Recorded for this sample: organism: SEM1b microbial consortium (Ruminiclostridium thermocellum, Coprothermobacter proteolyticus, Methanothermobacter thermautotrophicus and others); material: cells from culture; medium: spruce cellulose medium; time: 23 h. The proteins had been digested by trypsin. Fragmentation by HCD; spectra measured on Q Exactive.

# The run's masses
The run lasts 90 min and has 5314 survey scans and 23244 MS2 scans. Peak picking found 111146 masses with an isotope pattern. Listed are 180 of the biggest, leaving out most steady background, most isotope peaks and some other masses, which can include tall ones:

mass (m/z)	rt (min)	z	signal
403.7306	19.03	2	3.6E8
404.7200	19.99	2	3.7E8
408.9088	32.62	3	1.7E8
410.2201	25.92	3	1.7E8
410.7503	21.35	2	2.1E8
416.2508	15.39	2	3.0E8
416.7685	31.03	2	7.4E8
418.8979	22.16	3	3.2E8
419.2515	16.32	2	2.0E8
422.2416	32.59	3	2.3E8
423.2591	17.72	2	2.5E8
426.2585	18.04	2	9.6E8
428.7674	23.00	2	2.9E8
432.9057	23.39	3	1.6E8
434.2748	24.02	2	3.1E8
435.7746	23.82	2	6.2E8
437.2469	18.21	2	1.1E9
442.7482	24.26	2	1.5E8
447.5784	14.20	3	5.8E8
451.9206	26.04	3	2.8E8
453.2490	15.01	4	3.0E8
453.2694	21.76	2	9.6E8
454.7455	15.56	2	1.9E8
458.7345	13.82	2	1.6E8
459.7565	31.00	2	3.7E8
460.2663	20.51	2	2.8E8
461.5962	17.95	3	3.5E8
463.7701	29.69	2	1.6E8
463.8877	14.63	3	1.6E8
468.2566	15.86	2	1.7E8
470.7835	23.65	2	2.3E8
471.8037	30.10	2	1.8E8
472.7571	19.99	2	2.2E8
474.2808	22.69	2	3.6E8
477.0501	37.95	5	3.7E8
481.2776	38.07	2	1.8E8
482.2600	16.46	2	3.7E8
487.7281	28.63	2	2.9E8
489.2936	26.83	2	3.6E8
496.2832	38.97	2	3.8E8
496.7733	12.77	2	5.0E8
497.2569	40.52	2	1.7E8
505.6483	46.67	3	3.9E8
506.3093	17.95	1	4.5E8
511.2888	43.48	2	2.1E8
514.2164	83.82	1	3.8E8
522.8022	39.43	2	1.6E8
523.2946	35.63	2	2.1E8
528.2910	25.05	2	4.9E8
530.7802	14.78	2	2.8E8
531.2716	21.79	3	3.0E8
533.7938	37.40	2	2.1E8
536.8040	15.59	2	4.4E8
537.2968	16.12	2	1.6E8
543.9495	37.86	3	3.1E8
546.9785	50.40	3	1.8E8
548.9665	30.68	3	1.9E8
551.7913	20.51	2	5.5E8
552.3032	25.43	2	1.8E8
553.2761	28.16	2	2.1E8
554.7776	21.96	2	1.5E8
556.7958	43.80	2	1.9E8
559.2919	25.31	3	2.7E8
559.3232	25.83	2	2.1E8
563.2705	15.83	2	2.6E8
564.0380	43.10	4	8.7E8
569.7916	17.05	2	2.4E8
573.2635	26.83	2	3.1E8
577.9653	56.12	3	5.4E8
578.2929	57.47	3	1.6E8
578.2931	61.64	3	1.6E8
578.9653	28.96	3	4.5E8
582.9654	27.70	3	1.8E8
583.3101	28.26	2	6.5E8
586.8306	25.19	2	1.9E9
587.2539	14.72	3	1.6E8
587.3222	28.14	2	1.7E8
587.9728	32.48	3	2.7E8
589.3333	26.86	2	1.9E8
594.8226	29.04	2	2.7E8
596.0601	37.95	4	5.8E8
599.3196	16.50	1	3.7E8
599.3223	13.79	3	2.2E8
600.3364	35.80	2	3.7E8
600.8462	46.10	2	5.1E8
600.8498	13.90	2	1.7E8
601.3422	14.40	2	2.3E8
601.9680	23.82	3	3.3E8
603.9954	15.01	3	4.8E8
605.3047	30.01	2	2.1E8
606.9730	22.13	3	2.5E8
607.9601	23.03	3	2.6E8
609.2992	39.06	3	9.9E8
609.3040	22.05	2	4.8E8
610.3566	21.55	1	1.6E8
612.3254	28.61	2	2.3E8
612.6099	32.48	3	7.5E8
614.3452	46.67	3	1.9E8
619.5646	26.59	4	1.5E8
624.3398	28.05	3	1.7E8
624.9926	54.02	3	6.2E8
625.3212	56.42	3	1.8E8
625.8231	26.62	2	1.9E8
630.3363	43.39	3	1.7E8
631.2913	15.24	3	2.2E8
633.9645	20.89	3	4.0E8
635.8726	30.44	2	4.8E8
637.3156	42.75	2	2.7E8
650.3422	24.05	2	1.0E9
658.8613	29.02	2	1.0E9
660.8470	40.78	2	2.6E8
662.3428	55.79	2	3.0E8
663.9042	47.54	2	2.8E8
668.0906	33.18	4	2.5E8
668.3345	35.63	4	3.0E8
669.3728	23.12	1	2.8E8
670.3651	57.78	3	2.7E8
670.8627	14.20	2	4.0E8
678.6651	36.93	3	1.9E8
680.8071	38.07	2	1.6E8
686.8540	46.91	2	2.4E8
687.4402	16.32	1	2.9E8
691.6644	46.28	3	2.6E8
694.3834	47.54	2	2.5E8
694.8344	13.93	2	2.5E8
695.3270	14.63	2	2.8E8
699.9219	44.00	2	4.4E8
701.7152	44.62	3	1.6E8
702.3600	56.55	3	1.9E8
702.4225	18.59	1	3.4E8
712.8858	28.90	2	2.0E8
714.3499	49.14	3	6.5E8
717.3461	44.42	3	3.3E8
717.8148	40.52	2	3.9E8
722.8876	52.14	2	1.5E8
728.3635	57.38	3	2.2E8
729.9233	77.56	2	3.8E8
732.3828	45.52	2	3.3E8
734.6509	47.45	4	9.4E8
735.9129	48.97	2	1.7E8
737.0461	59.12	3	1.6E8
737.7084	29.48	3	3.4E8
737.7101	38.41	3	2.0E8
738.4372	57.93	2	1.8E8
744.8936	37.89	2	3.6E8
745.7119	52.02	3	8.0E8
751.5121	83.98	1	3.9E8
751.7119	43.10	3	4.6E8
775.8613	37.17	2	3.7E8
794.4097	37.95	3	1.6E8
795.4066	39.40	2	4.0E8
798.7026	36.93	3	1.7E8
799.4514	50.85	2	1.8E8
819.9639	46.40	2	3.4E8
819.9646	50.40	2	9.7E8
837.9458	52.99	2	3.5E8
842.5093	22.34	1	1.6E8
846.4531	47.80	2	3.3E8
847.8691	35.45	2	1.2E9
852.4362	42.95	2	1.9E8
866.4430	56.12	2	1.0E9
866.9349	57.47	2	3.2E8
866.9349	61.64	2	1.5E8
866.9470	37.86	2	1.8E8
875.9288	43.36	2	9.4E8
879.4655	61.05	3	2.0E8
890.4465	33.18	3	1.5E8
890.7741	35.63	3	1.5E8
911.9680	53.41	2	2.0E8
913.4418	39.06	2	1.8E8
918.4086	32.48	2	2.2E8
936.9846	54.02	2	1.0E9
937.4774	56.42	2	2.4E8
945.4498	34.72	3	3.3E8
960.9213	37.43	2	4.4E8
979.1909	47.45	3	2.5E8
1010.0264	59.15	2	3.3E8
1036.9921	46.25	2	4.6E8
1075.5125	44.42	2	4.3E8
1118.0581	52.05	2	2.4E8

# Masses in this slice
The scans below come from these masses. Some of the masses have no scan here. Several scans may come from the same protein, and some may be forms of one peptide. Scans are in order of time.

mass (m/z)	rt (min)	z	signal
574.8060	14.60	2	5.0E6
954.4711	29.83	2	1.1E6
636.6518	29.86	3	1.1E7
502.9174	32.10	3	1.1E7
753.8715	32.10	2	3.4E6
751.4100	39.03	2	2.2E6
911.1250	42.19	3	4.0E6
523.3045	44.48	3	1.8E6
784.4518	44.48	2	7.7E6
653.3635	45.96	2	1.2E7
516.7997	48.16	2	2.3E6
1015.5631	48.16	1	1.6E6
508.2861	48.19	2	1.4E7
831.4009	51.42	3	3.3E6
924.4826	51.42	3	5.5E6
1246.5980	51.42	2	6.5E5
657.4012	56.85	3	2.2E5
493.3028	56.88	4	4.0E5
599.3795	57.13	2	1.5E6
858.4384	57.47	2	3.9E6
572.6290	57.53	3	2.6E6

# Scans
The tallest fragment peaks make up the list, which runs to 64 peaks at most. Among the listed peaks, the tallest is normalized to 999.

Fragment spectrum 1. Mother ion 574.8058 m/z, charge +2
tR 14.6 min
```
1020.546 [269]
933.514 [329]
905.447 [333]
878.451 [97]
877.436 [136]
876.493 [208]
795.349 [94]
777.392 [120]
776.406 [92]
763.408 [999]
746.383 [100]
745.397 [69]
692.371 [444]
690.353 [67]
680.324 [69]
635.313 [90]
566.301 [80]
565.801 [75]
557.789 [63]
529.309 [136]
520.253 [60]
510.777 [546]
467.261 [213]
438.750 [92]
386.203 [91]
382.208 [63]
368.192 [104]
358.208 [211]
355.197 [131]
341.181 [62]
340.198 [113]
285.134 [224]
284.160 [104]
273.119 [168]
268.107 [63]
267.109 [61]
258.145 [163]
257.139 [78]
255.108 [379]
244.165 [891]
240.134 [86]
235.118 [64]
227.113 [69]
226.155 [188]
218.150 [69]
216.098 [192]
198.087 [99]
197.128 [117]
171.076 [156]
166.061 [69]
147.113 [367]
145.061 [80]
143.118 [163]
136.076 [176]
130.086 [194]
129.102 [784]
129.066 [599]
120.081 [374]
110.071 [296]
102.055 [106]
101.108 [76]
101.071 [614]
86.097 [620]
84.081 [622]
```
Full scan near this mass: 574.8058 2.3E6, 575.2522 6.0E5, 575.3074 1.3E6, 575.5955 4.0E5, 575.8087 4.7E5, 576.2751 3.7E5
Suggested sequence: GASGLAYREPK
Confidence: near certain, 99%
Interpreted peaks:
763.408: y6
244.165: y2
129.102: y1-H2O
84.081: immonium K-NH3
86.097: immonium L/I
101.071: a2
129.066: b2
510.777: y9 2+
692.371: y5
255.108: b4-H2O
147.113: y1
905.447: b9
933.514: y8
1020.546: y9
467.261: y8 2+
358.208: a5
876.493: y7
130.086: y1-NH3
216.098: b3
226.155: y2-H2O
136.076: immonium Y
273.119: b4
258.145: internal-SGL
529.309: y4
355.197: y3-H2O
102.055: immonium E
368.192: b5-H2O
746.383: y6-NH3
198.087: b3-H2O
438.750: y7 2+
776.406: b8
386.203: b5
240.134: internal-SGL-H2O
566.301: parent-H2O 2+ isotope
145.061: internal-SG
101.108: immonium K
565.801: parent-H2O 2+
745.397: y6-H2O
382.208: y6 2+
520.253: internal-AYRE

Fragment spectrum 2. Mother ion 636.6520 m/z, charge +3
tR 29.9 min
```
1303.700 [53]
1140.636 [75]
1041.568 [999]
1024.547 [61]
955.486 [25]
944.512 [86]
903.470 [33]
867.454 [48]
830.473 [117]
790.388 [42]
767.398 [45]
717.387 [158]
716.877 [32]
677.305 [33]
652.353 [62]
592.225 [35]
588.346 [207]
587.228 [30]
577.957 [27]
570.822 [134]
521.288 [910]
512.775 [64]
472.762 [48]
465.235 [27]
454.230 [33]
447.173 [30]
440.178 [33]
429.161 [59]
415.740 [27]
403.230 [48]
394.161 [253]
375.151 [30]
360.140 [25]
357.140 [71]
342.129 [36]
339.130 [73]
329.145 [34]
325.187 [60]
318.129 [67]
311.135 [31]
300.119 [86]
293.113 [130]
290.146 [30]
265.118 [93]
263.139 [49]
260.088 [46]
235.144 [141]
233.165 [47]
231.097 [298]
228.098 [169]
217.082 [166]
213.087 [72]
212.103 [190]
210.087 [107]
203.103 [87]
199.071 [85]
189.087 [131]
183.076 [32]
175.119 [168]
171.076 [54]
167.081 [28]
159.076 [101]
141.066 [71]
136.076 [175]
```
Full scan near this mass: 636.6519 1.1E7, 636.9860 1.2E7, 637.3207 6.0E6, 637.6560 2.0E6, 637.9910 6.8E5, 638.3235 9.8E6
Suggested sequence: GTSETEYVPNLEGKLDR
Confidence: near certain, 99%
Interpreted peaks:
1041.568: y9
521.288: y9 2+
231.097: internal-ET
394.161: internal-TEY
588.346: y5
212.103: internal-PN
136.076: immonium Y
228.098: b3-H2O
175.119: y1
217.082: internal-SE
717.387: y6
235.144: internal-YV-CO
570.822: y10 2+
189.087: internal-TS
293.113: internal-EY
830.473: y7
159.076: b2
265.118: internal-EY-CO
203.103: internal-ET-CO
300.119: internal-TSE-H2O
944.512: y8
199.071: internal-SE-H2O
1140.636: y10
213.087: internal-ET-H2O
357.140: b4-H2O
141.066: b2-H2O
318.129: internal-TSE
512.775: y9-NH3 2+
652.353: y11 2+
1024.547: y9-NH3
325.187: internal-PNL
171.076: internal-TS-H2O
1303.700: y11
263.139: internal-YV
403.230: y3
472.762: y8 2+
767.398: y13 2+
342.129: internal-ETE-H2O
454.230: internal-PNLE
716.877: y12 2+
587.228: b6-H2O
447.173: internal-SETE
290.146: y2
375.151: b4
415.740: y7 2+
360.140: internal-ETE

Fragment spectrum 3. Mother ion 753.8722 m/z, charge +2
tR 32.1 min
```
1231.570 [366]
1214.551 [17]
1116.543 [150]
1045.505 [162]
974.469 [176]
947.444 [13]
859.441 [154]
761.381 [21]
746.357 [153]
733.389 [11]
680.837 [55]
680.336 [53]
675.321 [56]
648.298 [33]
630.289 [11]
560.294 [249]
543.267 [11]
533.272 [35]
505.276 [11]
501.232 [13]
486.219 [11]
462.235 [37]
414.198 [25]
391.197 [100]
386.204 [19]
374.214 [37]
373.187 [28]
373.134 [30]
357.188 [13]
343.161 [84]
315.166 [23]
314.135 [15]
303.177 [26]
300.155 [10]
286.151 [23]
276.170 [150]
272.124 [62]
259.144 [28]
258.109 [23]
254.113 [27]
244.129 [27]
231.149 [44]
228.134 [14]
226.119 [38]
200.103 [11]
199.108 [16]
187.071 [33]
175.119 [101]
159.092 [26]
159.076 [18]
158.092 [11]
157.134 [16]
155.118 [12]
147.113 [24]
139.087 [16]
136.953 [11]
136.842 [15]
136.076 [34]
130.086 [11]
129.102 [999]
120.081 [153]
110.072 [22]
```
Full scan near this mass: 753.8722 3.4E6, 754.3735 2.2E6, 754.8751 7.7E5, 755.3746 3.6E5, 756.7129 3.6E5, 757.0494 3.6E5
Suggested sequence: FKDAADIADWAQR
Confidence: near certain, 99%
Interpreted peaks:
1231.570: y11
560.294: y4
974.469: y8
1045.505: y9
859.441: y7
120.081: immonium F
746.357: y6
276.170: b2
1116.543: y10
175.119: y1
391.197: b3
675.321: y5
680.837: y12 2+ isotope
680.336: y12 2+
462.235: b4
374.214: y3
533.272: b5
648.298: b6
187.071: internal-DA
373.134: internal-DAAD
373.187: b3-H2O
259.144: b2-NH3
244.129: internal-KD
159.092: immonium W
303.177: y2
315.166: internal-KDA
258.109: internal-DAA
286.151: y2-NH3
761.381: b7
386.204: internal-KDAA
159.076: internal-DA-CO
1214.551: y11-NH3
947.444: b9
357.188: y3-NH3
158.092: y1-NH3
200.103: internal-AQ
505.276: a5
543.267: y4-NH3
733.389: a7
630.289: b6-H2O
300.155: internal-ADI

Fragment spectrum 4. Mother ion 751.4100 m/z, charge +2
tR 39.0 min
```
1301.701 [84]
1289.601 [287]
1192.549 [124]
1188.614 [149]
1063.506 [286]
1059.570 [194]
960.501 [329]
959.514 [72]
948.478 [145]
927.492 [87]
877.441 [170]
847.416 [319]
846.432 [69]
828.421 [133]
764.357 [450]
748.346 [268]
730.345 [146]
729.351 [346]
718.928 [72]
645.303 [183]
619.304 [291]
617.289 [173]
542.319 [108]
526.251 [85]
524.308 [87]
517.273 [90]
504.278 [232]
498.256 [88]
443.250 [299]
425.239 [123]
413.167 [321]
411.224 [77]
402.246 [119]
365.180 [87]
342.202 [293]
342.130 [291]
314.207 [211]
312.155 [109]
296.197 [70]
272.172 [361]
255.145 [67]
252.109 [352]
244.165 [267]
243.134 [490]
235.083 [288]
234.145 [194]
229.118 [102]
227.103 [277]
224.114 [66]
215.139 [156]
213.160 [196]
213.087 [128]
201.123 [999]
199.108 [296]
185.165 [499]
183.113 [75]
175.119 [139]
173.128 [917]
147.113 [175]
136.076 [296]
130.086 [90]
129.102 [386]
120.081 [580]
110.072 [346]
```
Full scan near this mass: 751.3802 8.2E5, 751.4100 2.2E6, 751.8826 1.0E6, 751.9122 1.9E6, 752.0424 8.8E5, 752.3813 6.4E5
Suggested sequence: TVIEVLVEN(+0.98)GNVSK
Confidence: near certain, 99%
Interpreted peaks:
201.123: b2
173.128: a2
129.102: y1-H2O
960.501: y9
847.416: y8
443.250: b4
342.202: internal-VIE
619.304: y6
748.346: y7
504.278: y5
314.207: b3
1059.570: y10
234.145: y2
147.113: y1
1188.614: y11
425.239: b4-H2O
542.319: b5
130.086: y1-NH3
524.308: b5-H2O
1301.701: y12
183.113: b2-H2O
296.197: b3-H2O

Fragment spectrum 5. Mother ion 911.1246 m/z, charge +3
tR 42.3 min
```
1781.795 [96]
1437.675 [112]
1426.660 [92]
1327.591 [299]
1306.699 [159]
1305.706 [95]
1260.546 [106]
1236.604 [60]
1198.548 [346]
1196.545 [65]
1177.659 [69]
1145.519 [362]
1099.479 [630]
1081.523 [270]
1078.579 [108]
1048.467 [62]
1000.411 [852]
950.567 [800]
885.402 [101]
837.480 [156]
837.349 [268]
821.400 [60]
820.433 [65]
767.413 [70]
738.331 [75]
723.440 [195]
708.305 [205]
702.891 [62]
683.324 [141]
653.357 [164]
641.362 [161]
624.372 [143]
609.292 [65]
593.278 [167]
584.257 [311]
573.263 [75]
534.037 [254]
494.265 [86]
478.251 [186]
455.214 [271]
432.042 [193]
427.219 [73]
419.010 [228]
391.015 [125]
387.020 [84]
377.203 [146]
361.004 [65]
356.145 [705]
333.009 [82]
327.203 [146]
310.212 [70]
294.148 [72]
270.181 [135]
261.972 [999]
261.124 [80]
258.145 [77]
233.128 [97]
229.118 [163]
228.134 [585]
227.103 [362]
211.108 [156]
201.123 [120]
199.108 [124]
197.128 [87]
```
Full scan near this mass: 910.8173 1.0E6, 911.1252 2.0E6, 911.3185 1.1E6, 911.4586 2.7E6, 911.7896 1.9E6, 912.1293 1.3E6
Suggested sequence: VQVGKEPVLPEEVEVVYEDDTTEK
Confidence: near certain, 99%
Interpreted peaks:
1000.411: y8
950.567: b9
356.145: internal-PEE
1099.479: y9
228.134: b2
227.103: internal-EP
1198.548: y10
584.257: internal-PEEVE
1327.591: y11
455.214: internal-PEEV
837.349: y7
708.305: y6
478.251: y4
593.278: y5
653.357: b12 2+
229.118: internal-EV
641.362: b6
211.108: b2-NH3
837.480: b8
377.203: y3
327.203: b3
683.324: internal-PEEVEV
199.108: internal-EP-CO
201.123: internal-EV-CO
1781.795: y15
1305.706: b12
1426.660: y12
197.128: internal-PV
258.145: y2-H2O
767.413: b14 2+
310.212: internal-PVL
702.891: b13 2+

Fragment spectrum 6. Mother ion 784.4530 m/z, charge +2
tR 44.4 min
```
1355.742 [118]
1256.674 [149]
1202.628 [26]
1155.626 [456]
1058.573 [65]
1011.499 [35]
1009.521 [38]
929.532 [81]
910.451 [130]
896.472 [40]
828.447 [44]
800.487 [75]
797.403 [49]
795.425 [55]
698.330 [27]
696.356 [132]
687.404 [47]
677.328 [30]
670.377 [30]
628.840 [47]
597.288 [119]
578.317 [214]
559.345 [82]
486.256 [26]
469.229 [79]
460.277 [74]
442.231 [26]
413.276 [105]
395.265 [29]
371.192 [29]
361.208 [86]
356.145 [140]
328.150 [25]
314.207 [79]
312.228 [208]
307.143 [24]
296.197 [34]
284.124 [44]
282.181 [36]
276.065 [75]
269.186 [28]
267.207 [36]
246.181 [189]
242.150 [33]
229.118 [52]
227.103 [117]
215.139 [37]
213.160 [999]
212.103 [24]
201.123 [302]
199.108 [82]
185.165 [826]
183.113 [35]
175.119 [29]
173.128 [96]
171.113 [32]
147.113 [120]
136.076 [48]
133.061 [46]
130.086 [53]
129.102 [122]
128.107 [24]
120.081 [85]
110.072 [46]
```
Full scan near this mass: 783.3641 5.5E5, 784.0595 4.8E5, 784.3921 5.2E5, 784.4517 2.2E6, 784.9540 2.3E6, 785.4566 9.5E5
Suggested sequence: VIVTPEELQVVDVK
Confidence: near certain, 99%
Interpreted peaks:
213.160: b2
185.165: a2
1155.626: y10
201.123: internal-VT
578.317: y10 2+
312.228: b3
246.181: y2
1256.674: y11
356.145: internal-PEE
696.356: internal-PEELQV
129.102: y1-H2O
147.113: y1
597.288: internal-PEELQ
1355.742: y12
227.103: internal-PE
413.276: b4
173.128: internal-VT-CO
361.208: y3
199.108: internal-TP
559.345: y5
929.532: y8
469.229: internal-PEEL
314.207: internal-IVT
800.487: y7
460.277: y4
1058.573: y9
130.086: y1-NH3
628.840: y11 2+
687.404: y6
183.113: internal-VT-H2O
296.197: internal-IVT-H2O
242.150: internal-LQ
171.113: internal-TP-CO
670.377: y6-NH3
395.265: b4-H2O
371.192: internal-ELQ
442.231: internal-QVVD
328.150: internal-TPE

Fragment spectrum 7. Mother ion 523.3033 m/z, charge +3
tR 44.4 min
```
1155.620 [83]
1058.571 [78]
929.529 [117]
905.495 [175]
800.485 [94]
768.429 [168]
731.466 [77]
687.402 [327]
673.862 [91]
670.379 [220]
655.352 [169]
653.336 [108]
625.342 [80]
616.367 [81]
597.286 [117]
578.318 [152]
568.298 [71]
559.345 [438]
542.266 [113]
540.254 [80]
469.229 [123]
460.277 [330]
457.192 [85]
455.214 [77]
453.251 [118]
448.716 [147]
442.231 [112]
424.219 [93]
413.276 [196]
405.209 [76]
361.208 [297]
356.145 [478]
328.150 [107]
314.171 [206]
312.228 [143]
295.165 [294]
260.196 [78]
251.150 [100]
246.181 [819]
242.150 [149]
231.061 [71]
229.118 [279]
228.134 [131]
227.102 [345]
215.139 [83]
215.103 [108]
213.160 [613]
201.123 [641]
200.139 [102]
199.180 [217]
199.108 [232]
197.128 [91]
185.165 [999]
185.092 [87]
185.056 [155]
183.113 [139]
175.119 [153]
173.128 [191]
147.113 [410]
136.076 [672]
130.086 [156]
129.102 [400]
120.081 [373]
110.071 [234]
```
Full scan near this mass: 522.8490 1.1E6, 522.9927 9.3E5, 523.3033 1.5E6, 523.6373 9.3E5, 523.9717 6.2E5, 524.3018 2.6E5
The same neutral mass as scan 6, in a different charge state and at about the same time. Shared peaks include that scan's y4, y5, y6, y7, y8, y9, y10 and y10 2+.
Suggested sequence: VIVTPEELQVVDVK
Confidence: near certain, 99%
Interpreted peaks:
185.165: a2
246.181: y2
213.160: b2
356.145: internal-PEE
559.345: y5
147.113: y1
129.102: y1-H2O
460.277: y4
687.402: y6
361.208: y3
670.379: y6-NH3
314.171: internal-VVD
413.276: b4
130.086: y1-NH3
578.318: y10 2+
312.228: b3
469.229: internal-PEEL
597.286: internal-PEELQ
929.529: y8
442.231: internal-QVVD
328.150: internal-TPE
800.485: y7
457.192: internal-TPEE
1155.620: y10
1058.571: y9

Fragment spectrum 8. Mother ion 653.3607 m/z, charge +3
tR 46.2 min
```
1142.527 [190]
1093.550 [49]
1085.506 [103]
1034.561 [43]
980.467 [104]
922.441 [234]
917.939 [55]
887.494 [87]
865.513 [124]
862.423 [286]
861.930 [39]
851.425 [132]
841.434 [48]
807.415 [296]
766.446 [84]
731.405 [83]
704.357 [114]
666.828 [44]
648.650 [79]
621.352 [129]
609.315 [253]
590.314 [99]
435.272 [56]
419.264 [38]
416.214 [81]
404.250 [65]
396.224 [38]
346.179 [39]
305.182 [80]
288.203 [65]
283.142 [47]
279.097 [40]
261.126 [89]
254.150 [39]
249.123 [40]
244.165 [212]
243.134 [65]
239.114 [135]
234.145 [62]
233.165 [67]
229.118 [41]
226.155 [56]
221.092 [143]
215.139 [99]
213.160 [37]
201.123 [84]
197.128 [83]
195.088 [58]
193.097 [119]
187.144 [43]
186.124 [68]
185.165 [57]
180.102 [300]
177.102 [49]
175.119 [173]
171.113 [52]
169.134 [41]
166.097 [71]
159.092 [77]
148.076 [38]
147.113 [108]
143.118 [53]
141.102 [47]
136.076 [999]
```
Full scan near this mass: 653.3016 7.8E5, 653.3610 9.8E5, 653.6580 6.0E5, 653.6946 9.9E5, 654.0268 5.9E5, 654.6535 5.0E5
Suggested sequence: APNLKEIVIEFNGEVASK
Confidence: near certain, 99%
Interpreted peaks:
851.425: y8
865.513: b8
704.357: y7
147.113: y1
980.467: y9
590.314: y6
766.446: b7
305.182: y3
404.250: y4
234.145: y2
1093.550: y10
141.102: a2
283.142: b3
254.150: b5-NH3 2+
396.224: b4

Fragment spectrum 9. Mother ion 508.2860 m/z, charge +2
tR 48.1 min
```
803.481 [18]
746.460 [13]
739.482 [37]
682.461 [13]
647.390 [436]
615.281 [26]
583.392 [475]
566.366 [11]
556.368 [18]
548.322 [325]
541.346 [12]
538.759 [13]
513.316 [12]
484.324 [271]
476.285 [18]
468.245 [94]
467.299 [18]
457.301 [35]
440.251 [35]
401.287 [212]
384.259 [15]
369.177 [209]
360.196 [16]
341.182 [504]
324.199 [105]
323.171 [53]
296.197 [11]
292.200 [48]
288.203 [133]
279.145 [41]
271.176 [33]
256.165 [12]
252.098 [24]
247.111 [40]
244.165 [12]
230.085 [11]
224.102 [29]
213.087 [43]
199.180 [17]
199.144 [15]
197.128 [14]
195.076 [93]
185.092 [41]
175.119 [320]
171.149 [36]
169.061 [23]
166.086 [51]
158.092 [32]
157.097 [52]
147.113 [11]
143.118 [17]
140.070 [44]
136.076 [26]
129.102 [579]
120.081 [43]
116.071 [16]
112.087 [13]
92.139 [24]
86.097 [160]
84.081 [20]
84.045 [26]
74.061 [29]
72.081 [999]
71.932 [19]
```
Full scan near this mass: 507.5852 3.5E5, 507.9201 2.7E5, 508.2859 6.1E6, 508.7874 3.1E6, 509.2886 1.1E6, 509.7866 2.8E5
Suggested sequence: (-17.03)-QTGVVM(+15.99)LLR
Confidence: near certain, 99%
Interpreted peaks:
72.081: immonium V
129.102: internal-GV-CO
341.182: a4
583.392: y5-CH4SO
647.390: y5
548.322: y4
175.119: y1
484.324: y4-CH4SO
401.287: y3
369.177: b4
86.097: immonium L/I
288.203: y2
324.199: y5 2+
468.245: b5
195.076: b2-H2O
157.097: internal-GV
292.200: y5-CH4SO 2+
213.087: b2
185.092: a2
247.111: internal-VM(+15.99)
739.482: y7-CH4SO
171.149: internal-VV-CO
440.251: a5
271.176: y2-NH3
158.092: y1-NH3
74.061: immonium T
615.281: b6
84.045: a1
252.098: b3-H2O
476.285: parent-CH4SO 2+
803.481: y7
360.196: internal-VM(+15.99)L
384.259: y3-NH3
199.144: internal-VV
682.461: y6-CH4SO
112.087: immonium R-NH3
746.460: y6
256.165: internal-GVV

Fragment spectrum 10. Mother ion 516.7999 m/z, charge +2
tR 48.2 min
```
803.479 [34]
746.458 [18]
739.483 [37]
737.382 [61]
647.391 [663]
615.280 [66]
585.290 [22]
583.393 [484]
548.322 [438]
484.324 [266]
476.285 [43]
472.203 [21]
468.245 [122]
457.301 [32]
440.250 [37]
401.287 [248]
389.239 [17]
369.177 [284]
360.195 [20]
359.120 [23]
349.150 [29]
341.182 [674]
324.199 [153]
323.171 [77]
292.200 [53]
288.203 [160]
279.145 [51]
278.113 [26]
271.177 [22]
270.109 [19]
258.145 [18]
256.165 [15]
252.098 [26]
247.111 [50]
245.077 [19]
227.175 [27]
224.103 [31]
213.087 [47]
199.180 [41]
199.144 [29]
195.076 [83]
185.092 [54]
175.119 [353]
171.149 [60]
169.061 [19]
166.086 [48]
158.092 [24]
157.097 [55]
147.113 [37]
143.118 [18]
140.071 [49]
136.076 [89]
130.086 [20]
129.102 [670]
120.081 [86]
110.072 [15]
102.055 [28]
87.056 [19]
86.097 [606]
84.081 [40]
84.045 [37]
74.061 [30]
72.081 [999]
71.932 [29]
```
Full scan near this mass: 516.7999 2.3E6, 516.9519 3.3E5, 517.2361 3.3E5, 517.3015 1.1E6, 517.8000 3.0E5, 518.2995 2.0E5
Compared with scan 9, the neutral mass is about 17.03 Da heavier. The peaks in common include that scan's y1, y2, y3, y4, y5, y5 2+, y6 and y7.
Suggested sequence: QTGVVM(+15.99)LLR
Confidence: near certain, 99%
Interpreted peaks:
72.081: immonium V
129.102: internal-GV-CO
647.391: y5
86.097: immonium L/I
583.393: y5-CH4SO
548.322: y4
175.119: y1
369.177: b4-NH3
484.324: y4-CH4SO
401.287: y3
288.203: y2
324.199: y5 2+
468.245: b5-NH3
615.280: b6-NH3
171.149: internal-VV-CO
157.097: internal-GV
292.200: y5-CH4SO 2+
247.111: internal-VM(+15.99)
213.087: b2-NH3
199.180: internal-LL-CO
84.045: immonium Q-NH3
739.483: y7-CH4SO
803.479: y7
74.061: immonium T
199.144: internal-VV
227.175: internal-LL
158.092: y1-NH3
271.177: y2-NH3
360.195: internal-VM(+15.99)L
270.109: b3-NH3
258.145: internal-TGV
746.458: y6
256.165: internal-GVV

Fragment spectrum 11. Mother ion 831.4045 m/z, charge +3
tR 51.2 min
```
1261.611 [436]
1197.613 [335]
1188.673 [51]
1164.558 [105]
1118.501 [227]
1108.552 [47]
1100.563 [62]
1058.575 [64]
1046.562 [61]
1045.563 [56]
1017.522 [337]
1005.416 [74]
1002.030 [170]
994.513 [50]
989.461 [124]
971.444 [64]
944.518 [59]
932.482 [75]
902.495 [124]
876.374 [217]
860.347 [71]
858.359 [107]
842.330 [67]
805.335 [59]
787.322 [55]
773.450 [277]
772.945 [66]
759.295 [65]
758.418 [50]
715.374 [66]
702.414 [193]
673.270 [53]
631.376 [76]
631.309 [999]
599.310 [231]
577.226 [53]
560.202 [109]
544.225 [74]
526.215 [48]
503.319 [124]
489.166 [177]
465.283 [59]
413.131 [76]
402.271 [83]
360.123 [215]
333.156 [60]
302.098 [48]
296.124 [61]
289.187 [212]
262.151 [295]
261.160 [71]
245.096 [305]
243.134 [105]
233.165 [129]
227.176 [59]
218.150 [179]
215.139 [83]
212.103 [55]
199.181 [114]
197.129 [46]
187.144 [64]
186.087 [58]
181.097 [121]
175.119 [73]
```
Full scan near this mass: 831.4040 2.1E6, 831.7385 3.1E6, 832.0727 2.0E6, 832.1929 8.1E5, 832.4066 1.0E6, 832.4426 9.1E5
Suggested sequence: LFGQEDDALEIPM(+15.99)DEAAQTLAAK
Confidence: near certain, 99%
Interpreted peaks:
631.309: y12 2+
1261.611: y12
1017.522: y10
1197.613: y12-CH4SO
245.096: internal-PM(+15.99)
773.450: y8
599.310: y12-CH4SO 2+
1118.501: b10
876.374: b8
360.123: internal-PM(+15.99)D
289.187: y3
702.414: y7
218.150: y2
489.166: internal-PM(+15.99)DE
233.165: a2
989.461: b9
503.319: y5
902.495: y9
560.202: internal-PM(+15.99)DEA
858.359: b8-H2O
1164.558: y11
243.134: internal-LE
215.139: internal-TL
402.271: y4
631.376: y6
261.160: b2
971.444: b9-H2O
187.144: internal-TL-CO
1100.563: y11-CH4SO
333.156: internal-FGQ
805.335: b7
186.087: internal-GQ
787.322: b7-H2O
302.098: internal-DDA
197.129: internal-TL-H2O

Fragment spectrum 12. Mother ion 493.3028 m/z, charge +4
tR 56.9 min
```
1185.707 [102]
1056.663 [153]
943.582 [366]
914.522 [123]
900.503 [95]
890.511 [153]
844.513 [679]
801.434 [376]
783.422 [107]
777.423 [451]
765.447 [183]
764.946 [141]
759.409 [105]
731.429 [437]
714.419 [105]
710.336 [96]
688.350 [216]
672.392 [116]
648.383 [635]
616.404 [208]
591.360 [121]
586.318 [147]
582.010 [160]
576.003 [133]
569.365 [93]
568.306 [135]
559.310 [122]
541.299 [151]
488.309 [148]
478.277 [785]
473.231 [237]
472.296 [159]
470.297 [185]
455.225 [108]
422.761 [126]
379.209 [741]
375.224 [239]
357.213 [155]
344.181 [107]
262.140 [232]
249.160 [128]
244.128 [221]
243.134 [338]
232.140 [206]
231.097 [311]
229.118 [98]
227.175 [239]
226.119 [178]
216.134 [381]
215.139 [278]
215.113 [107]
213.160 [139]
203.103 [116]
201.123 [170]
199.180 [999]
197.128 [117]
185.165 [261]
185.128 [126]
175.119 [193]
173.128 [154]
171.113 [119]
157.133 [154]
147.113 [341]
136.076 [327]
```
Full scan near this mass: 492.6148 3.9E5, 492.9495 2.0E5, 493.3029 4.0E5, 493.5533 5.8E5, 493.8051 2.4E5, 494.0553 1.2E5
Suggested sequence: IISKTEIEIVIN(+0.98)KILDK
Confidence: near certain, 99%
Interpreted peaks:
199.180: a2
844.513: y7
731.429: y6
943.582: y8
147.113: y1
227.175: b2
375.224: y3
262.140: y2
244.128: y2-H2O
616.404: y5
470.297: y4-H2O
765.447: y13 2+ isotope
582.010: y15 3+
472.296: y8 2+
357.213: y3-H2O
1056.663: y9
488.309: y4
764.946: y13 2+
422.761: y7 2+
914.522: b8
672.392: b6
344.181: internal-TEI
714.419: y12 2+
1185.707: y10

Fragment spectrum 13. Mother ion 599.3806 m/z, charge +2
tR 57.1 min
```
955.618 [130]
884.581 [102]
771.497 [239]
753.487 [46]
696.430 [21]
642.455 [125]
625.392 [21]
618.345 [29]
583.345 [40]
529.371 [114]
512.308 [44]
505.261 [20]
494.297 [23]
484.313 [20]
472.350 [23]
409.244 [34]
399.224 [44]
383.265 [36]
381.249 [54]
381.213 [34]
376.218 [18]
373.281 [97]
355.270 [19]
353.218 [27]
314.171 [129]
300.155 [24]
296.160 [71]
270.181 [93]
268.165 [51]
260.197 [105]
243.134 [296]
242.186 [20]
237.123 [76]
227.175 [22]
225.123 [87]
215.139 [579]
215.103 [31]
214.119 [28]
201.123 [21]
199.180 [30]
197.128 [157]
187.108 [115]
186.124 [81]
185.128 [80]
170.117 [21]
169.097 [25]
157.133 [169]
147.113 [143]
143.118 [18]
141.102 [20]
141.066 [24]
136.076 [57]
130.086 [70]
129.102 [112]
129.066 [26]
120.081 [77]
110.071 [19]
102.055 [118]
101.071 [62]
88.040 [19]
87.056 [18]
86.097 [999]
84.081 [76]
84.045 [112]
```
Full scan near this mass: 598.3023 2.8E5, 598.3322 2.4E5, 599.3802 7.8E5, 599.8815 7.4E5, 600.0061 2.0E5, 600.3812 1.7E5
Suggested sequence: ELAIELGVLLK
Confidence: near certain, 99%
Interpreted peaks:
86.097: immonium L/I
215.139: a2
243.134: b2
771.497: y7
157.133: internal-LA-CO
147.113: y1
955.618: y9
314.171: b3
642.455: y6
102.055: a1
529.371: y5
84.045: immonium E-H2O
129.102: y1-H2O
260.197: y2
884.581: y8
373.281: y3
270.181: internal-LGV
225.123: b2-H2O
185.128: internal-LA
84.081: immonium K-NH3
296.160: b3-H2O
130.086: y1-NH3
753.487: y7-H2O
399.224: internal-ELGV
383.265: internal-LGVL
409.244: b4-H2O
199.180: internal-LL-CO
300.155: internal-ELG
472.350: y4
227.175: internal-LL
242.186: y2-H2O
355.270: y3-H2O

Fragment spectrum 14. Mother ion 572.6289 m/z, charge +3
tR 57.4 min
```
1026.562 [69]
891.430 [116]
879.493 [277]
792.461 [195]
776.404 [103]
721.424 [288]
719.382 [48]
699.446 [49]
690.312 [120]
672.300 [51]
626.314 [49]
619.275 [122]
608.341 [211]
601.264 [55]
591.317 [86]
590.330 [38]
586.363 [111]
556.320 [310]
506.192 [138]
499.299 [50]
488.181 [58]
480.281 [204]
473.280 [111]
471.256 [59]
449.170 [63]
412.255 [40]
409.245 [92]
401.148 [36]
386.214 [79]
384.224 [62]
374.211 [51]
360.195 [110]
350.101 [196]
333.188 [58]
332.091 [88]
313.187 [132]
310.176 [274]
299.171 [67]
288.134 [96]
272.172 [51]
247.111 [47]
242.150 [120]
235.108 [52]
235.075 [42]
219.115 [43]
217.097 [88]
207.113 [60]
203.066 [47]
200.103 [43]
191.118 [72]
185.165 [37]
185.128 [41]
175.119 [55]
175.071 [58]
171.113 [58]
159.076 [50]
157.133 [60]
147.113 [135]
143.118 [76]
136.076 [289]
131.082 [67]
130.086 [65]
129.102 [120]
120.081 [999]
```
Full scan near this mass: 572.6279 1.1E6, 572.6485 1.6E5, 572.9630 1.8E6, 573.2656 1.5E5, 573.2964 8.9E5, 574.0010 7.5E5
Suggested sequence: DSM(+15.99)VGIAFSALQAVYK
Confidence: near certain, 99%
Interpreted peaks:
120.081: immonium F
136.076: immonium Y
721.424: y6
879.493: y8
310.176: y2
608.341: y5
480.281: y4
350.101: b3
792.461: y7
506.192: b5
147.113: y1
313.187: internal-ALQ
619.275: b6
242.150: internal-LQ
129.102: y1-H2O
690.312: b7
409.245: y3
217.097: internal-FS-H2O
332.091: b3-H2O
591.317: y5-NH3
143.118: internal-GI-CO
191.118: internal-AF-CO
1026.562: y9
131.082: internal-SA-CO
299.171: internal-QAV
130.086: y1-NH3
449.170: b4
384.224: internal-ALQA
207.113: internal-FS-CO
157.133: internal-IA-CO
175.071: a2
171.113: internal-GI
488.181: b5-H2O
601.264: b6-H2O
235.108: internal-FS
672.300: b7-H2O
159.076: internal-SA
626.314: b7-CH4SO
203.066: b2
247.111: internal-M(+15.99)V
219.115: internal-AF
200.103: internal-QA
235.075: internal-SM(+15.99)
185.128: internal-IA
412.255: internal-LQAV

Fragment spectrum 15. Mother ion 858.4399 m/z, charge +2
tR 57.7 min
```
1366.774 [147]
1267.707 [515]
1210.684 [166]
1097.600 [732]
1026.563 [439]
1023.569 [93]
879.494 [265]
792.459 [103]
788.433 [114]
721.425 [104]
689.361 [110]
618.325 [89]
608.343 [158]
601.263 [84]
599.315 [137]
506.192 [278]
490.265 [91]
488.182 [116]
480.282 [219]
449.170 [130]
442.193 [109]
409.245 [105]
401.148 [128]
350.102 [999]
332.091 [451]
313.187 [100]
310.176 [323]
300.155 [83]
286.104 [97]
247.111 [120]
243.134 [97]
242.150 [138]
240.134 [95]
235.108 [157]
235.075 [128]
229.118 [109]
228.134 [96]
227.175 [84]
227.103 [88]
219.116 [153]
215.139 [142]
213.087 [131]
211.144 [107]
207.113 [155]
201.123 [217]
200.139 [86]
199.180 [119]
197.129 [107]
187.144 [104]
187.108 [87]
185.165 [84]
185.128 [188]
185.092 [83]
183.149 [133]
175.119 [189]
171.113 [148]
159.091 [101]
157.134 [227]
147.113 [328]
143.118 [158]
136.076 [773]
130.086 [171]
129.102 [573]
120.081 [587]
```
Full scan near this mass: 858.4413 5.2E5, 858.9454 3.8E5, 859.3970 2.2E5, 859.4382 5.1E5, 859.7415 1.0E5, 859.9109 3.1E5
The same neutral mass as scan 14, in a different charge state and at about the same time. Shared peaks include that scan's y2, y3, y4, y5, y6, y7, y8 and y9.
Suggested sequence: DSM(+15.99)VGIAFSALQAVYK
Confidence: near certain, 99%
Interpreted peaks:
350.102: b3
136.076: immonium Y
1097.600: y10
120.081: immonium F
129.102: y1-H2O
1267.707: y12
332.091: b3-H2O
1026.563: y9
147.113: y1
310.176: y2
506.192: b5
879.494: y8
157.134: internal-IA-CO
480.282: y4
185.128: internal-IA
130.086: y1-NH3
1210.684: y11
143.118: internal-GI-CO
608.343: y5
235.108: internal-FS
207.113: internal-FS-CO
219.116: internal-M(+15.99)V-CO
171.113: internal-GI
1366.774: y13
242.150: internal-LQ
449.170: b4
235.075: internal-SM(+15.99)
247.111: internal-M(+15.99)V
488.182: b5-H2O
442.193: b5-CH4SO
409.245: y3
721.425: y6
792.459: y7
313.187: internal-ALQ
286.104: b3-CH4SO
601.263: b6-H2O

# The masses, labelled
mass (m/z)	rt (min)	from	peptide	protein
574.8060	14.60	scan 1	GASGLAYREPK	Ig domain protein (A3DHX1)
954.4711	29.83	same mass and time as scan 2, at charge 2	GTSETEYVPNLEGKLDR	Ig domain protein (A3DHX1)
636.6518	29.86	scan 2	GTSETEYVPNLEGKLDR	Ig domain protein (A3DHX1)
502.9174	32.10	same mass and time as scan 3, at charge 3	FKDAADIADWAQR	Ig domain protein (A3DHX1)
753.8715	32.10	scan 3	FKDAADIADWAQR	Ig domain protein (A3DHX1)
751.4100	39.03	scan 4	TVIEVLVEN(+0.98)GNVSK	Ig domain protein (A3DHX1)
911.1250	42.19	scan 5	VQVGKEPVLPEEVEVVYEDDTTEK	Ig domain protein (A3DHX1)
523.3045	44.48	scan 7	VIVTPEELQVVDVK	Ig domain protein (A3DHX1)
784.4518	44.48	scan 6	VIVTPEELQVVDVK	Ig domain protein (A3DHX1)
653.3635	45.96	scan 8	APNLKEIVIEFNGEVASK	Ig domain protein (A3DHX1)
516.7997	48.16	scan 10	QTGVVM(+15.99)LLR	Ig domain protein (A3DHX1)
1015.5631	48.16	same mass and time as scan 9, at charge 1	(-17.03)-QTGVVM(+15.99)LLR	Ig domain protein (A3DHX1)
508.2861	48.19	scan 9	(-17.03)-QTGVVM(+15.99)LLR	Ig domain protein (A3DHX1)
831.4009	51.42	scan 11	LFGQEDDALEIPM(+15.99)DEAAQTLAAK	Ig domain protein (A3DHX1)
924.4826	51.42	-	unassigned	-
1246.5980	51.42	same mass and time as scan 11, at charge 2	LFGQEDDALEIPM(+15.99)DEAAQTLAAK	Ig domain protein (A3DHX1)
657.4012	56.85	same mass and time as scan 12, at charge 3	IISKTEIEIVIN(+0.98)KILDK	Ig domain protein (A3DHX1)
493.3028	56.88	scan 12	IISKTEIEIVIN(+0.98)KILDK	Ig domain protein (A3DHX1)
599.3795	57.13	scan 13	ELAIELGVLLK	Ig domain protein (A3DHX1)
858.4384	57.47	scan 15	DSM(+15.99)VGIAFSALQAVYK	Ig domain protein (A3DHX1)
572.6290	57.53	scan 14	DSM(+15.99)VGIAFSALQAVYK	Ig domain protein (A3DHX1)

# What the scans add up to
- Scans 1, 2, 3, 4, 5, 6, 7, 8, 9, 10, 11, 12, 13, 14 and 15: 12 peptides of Ig domain protein (Cthe_2348, A3DHX1, Acetivibrio thermocellus). These scans cover residues 46-107, 183-198, 203-227, 240-263, 287-297, 302-333 and 826-842 of its 1036 residues.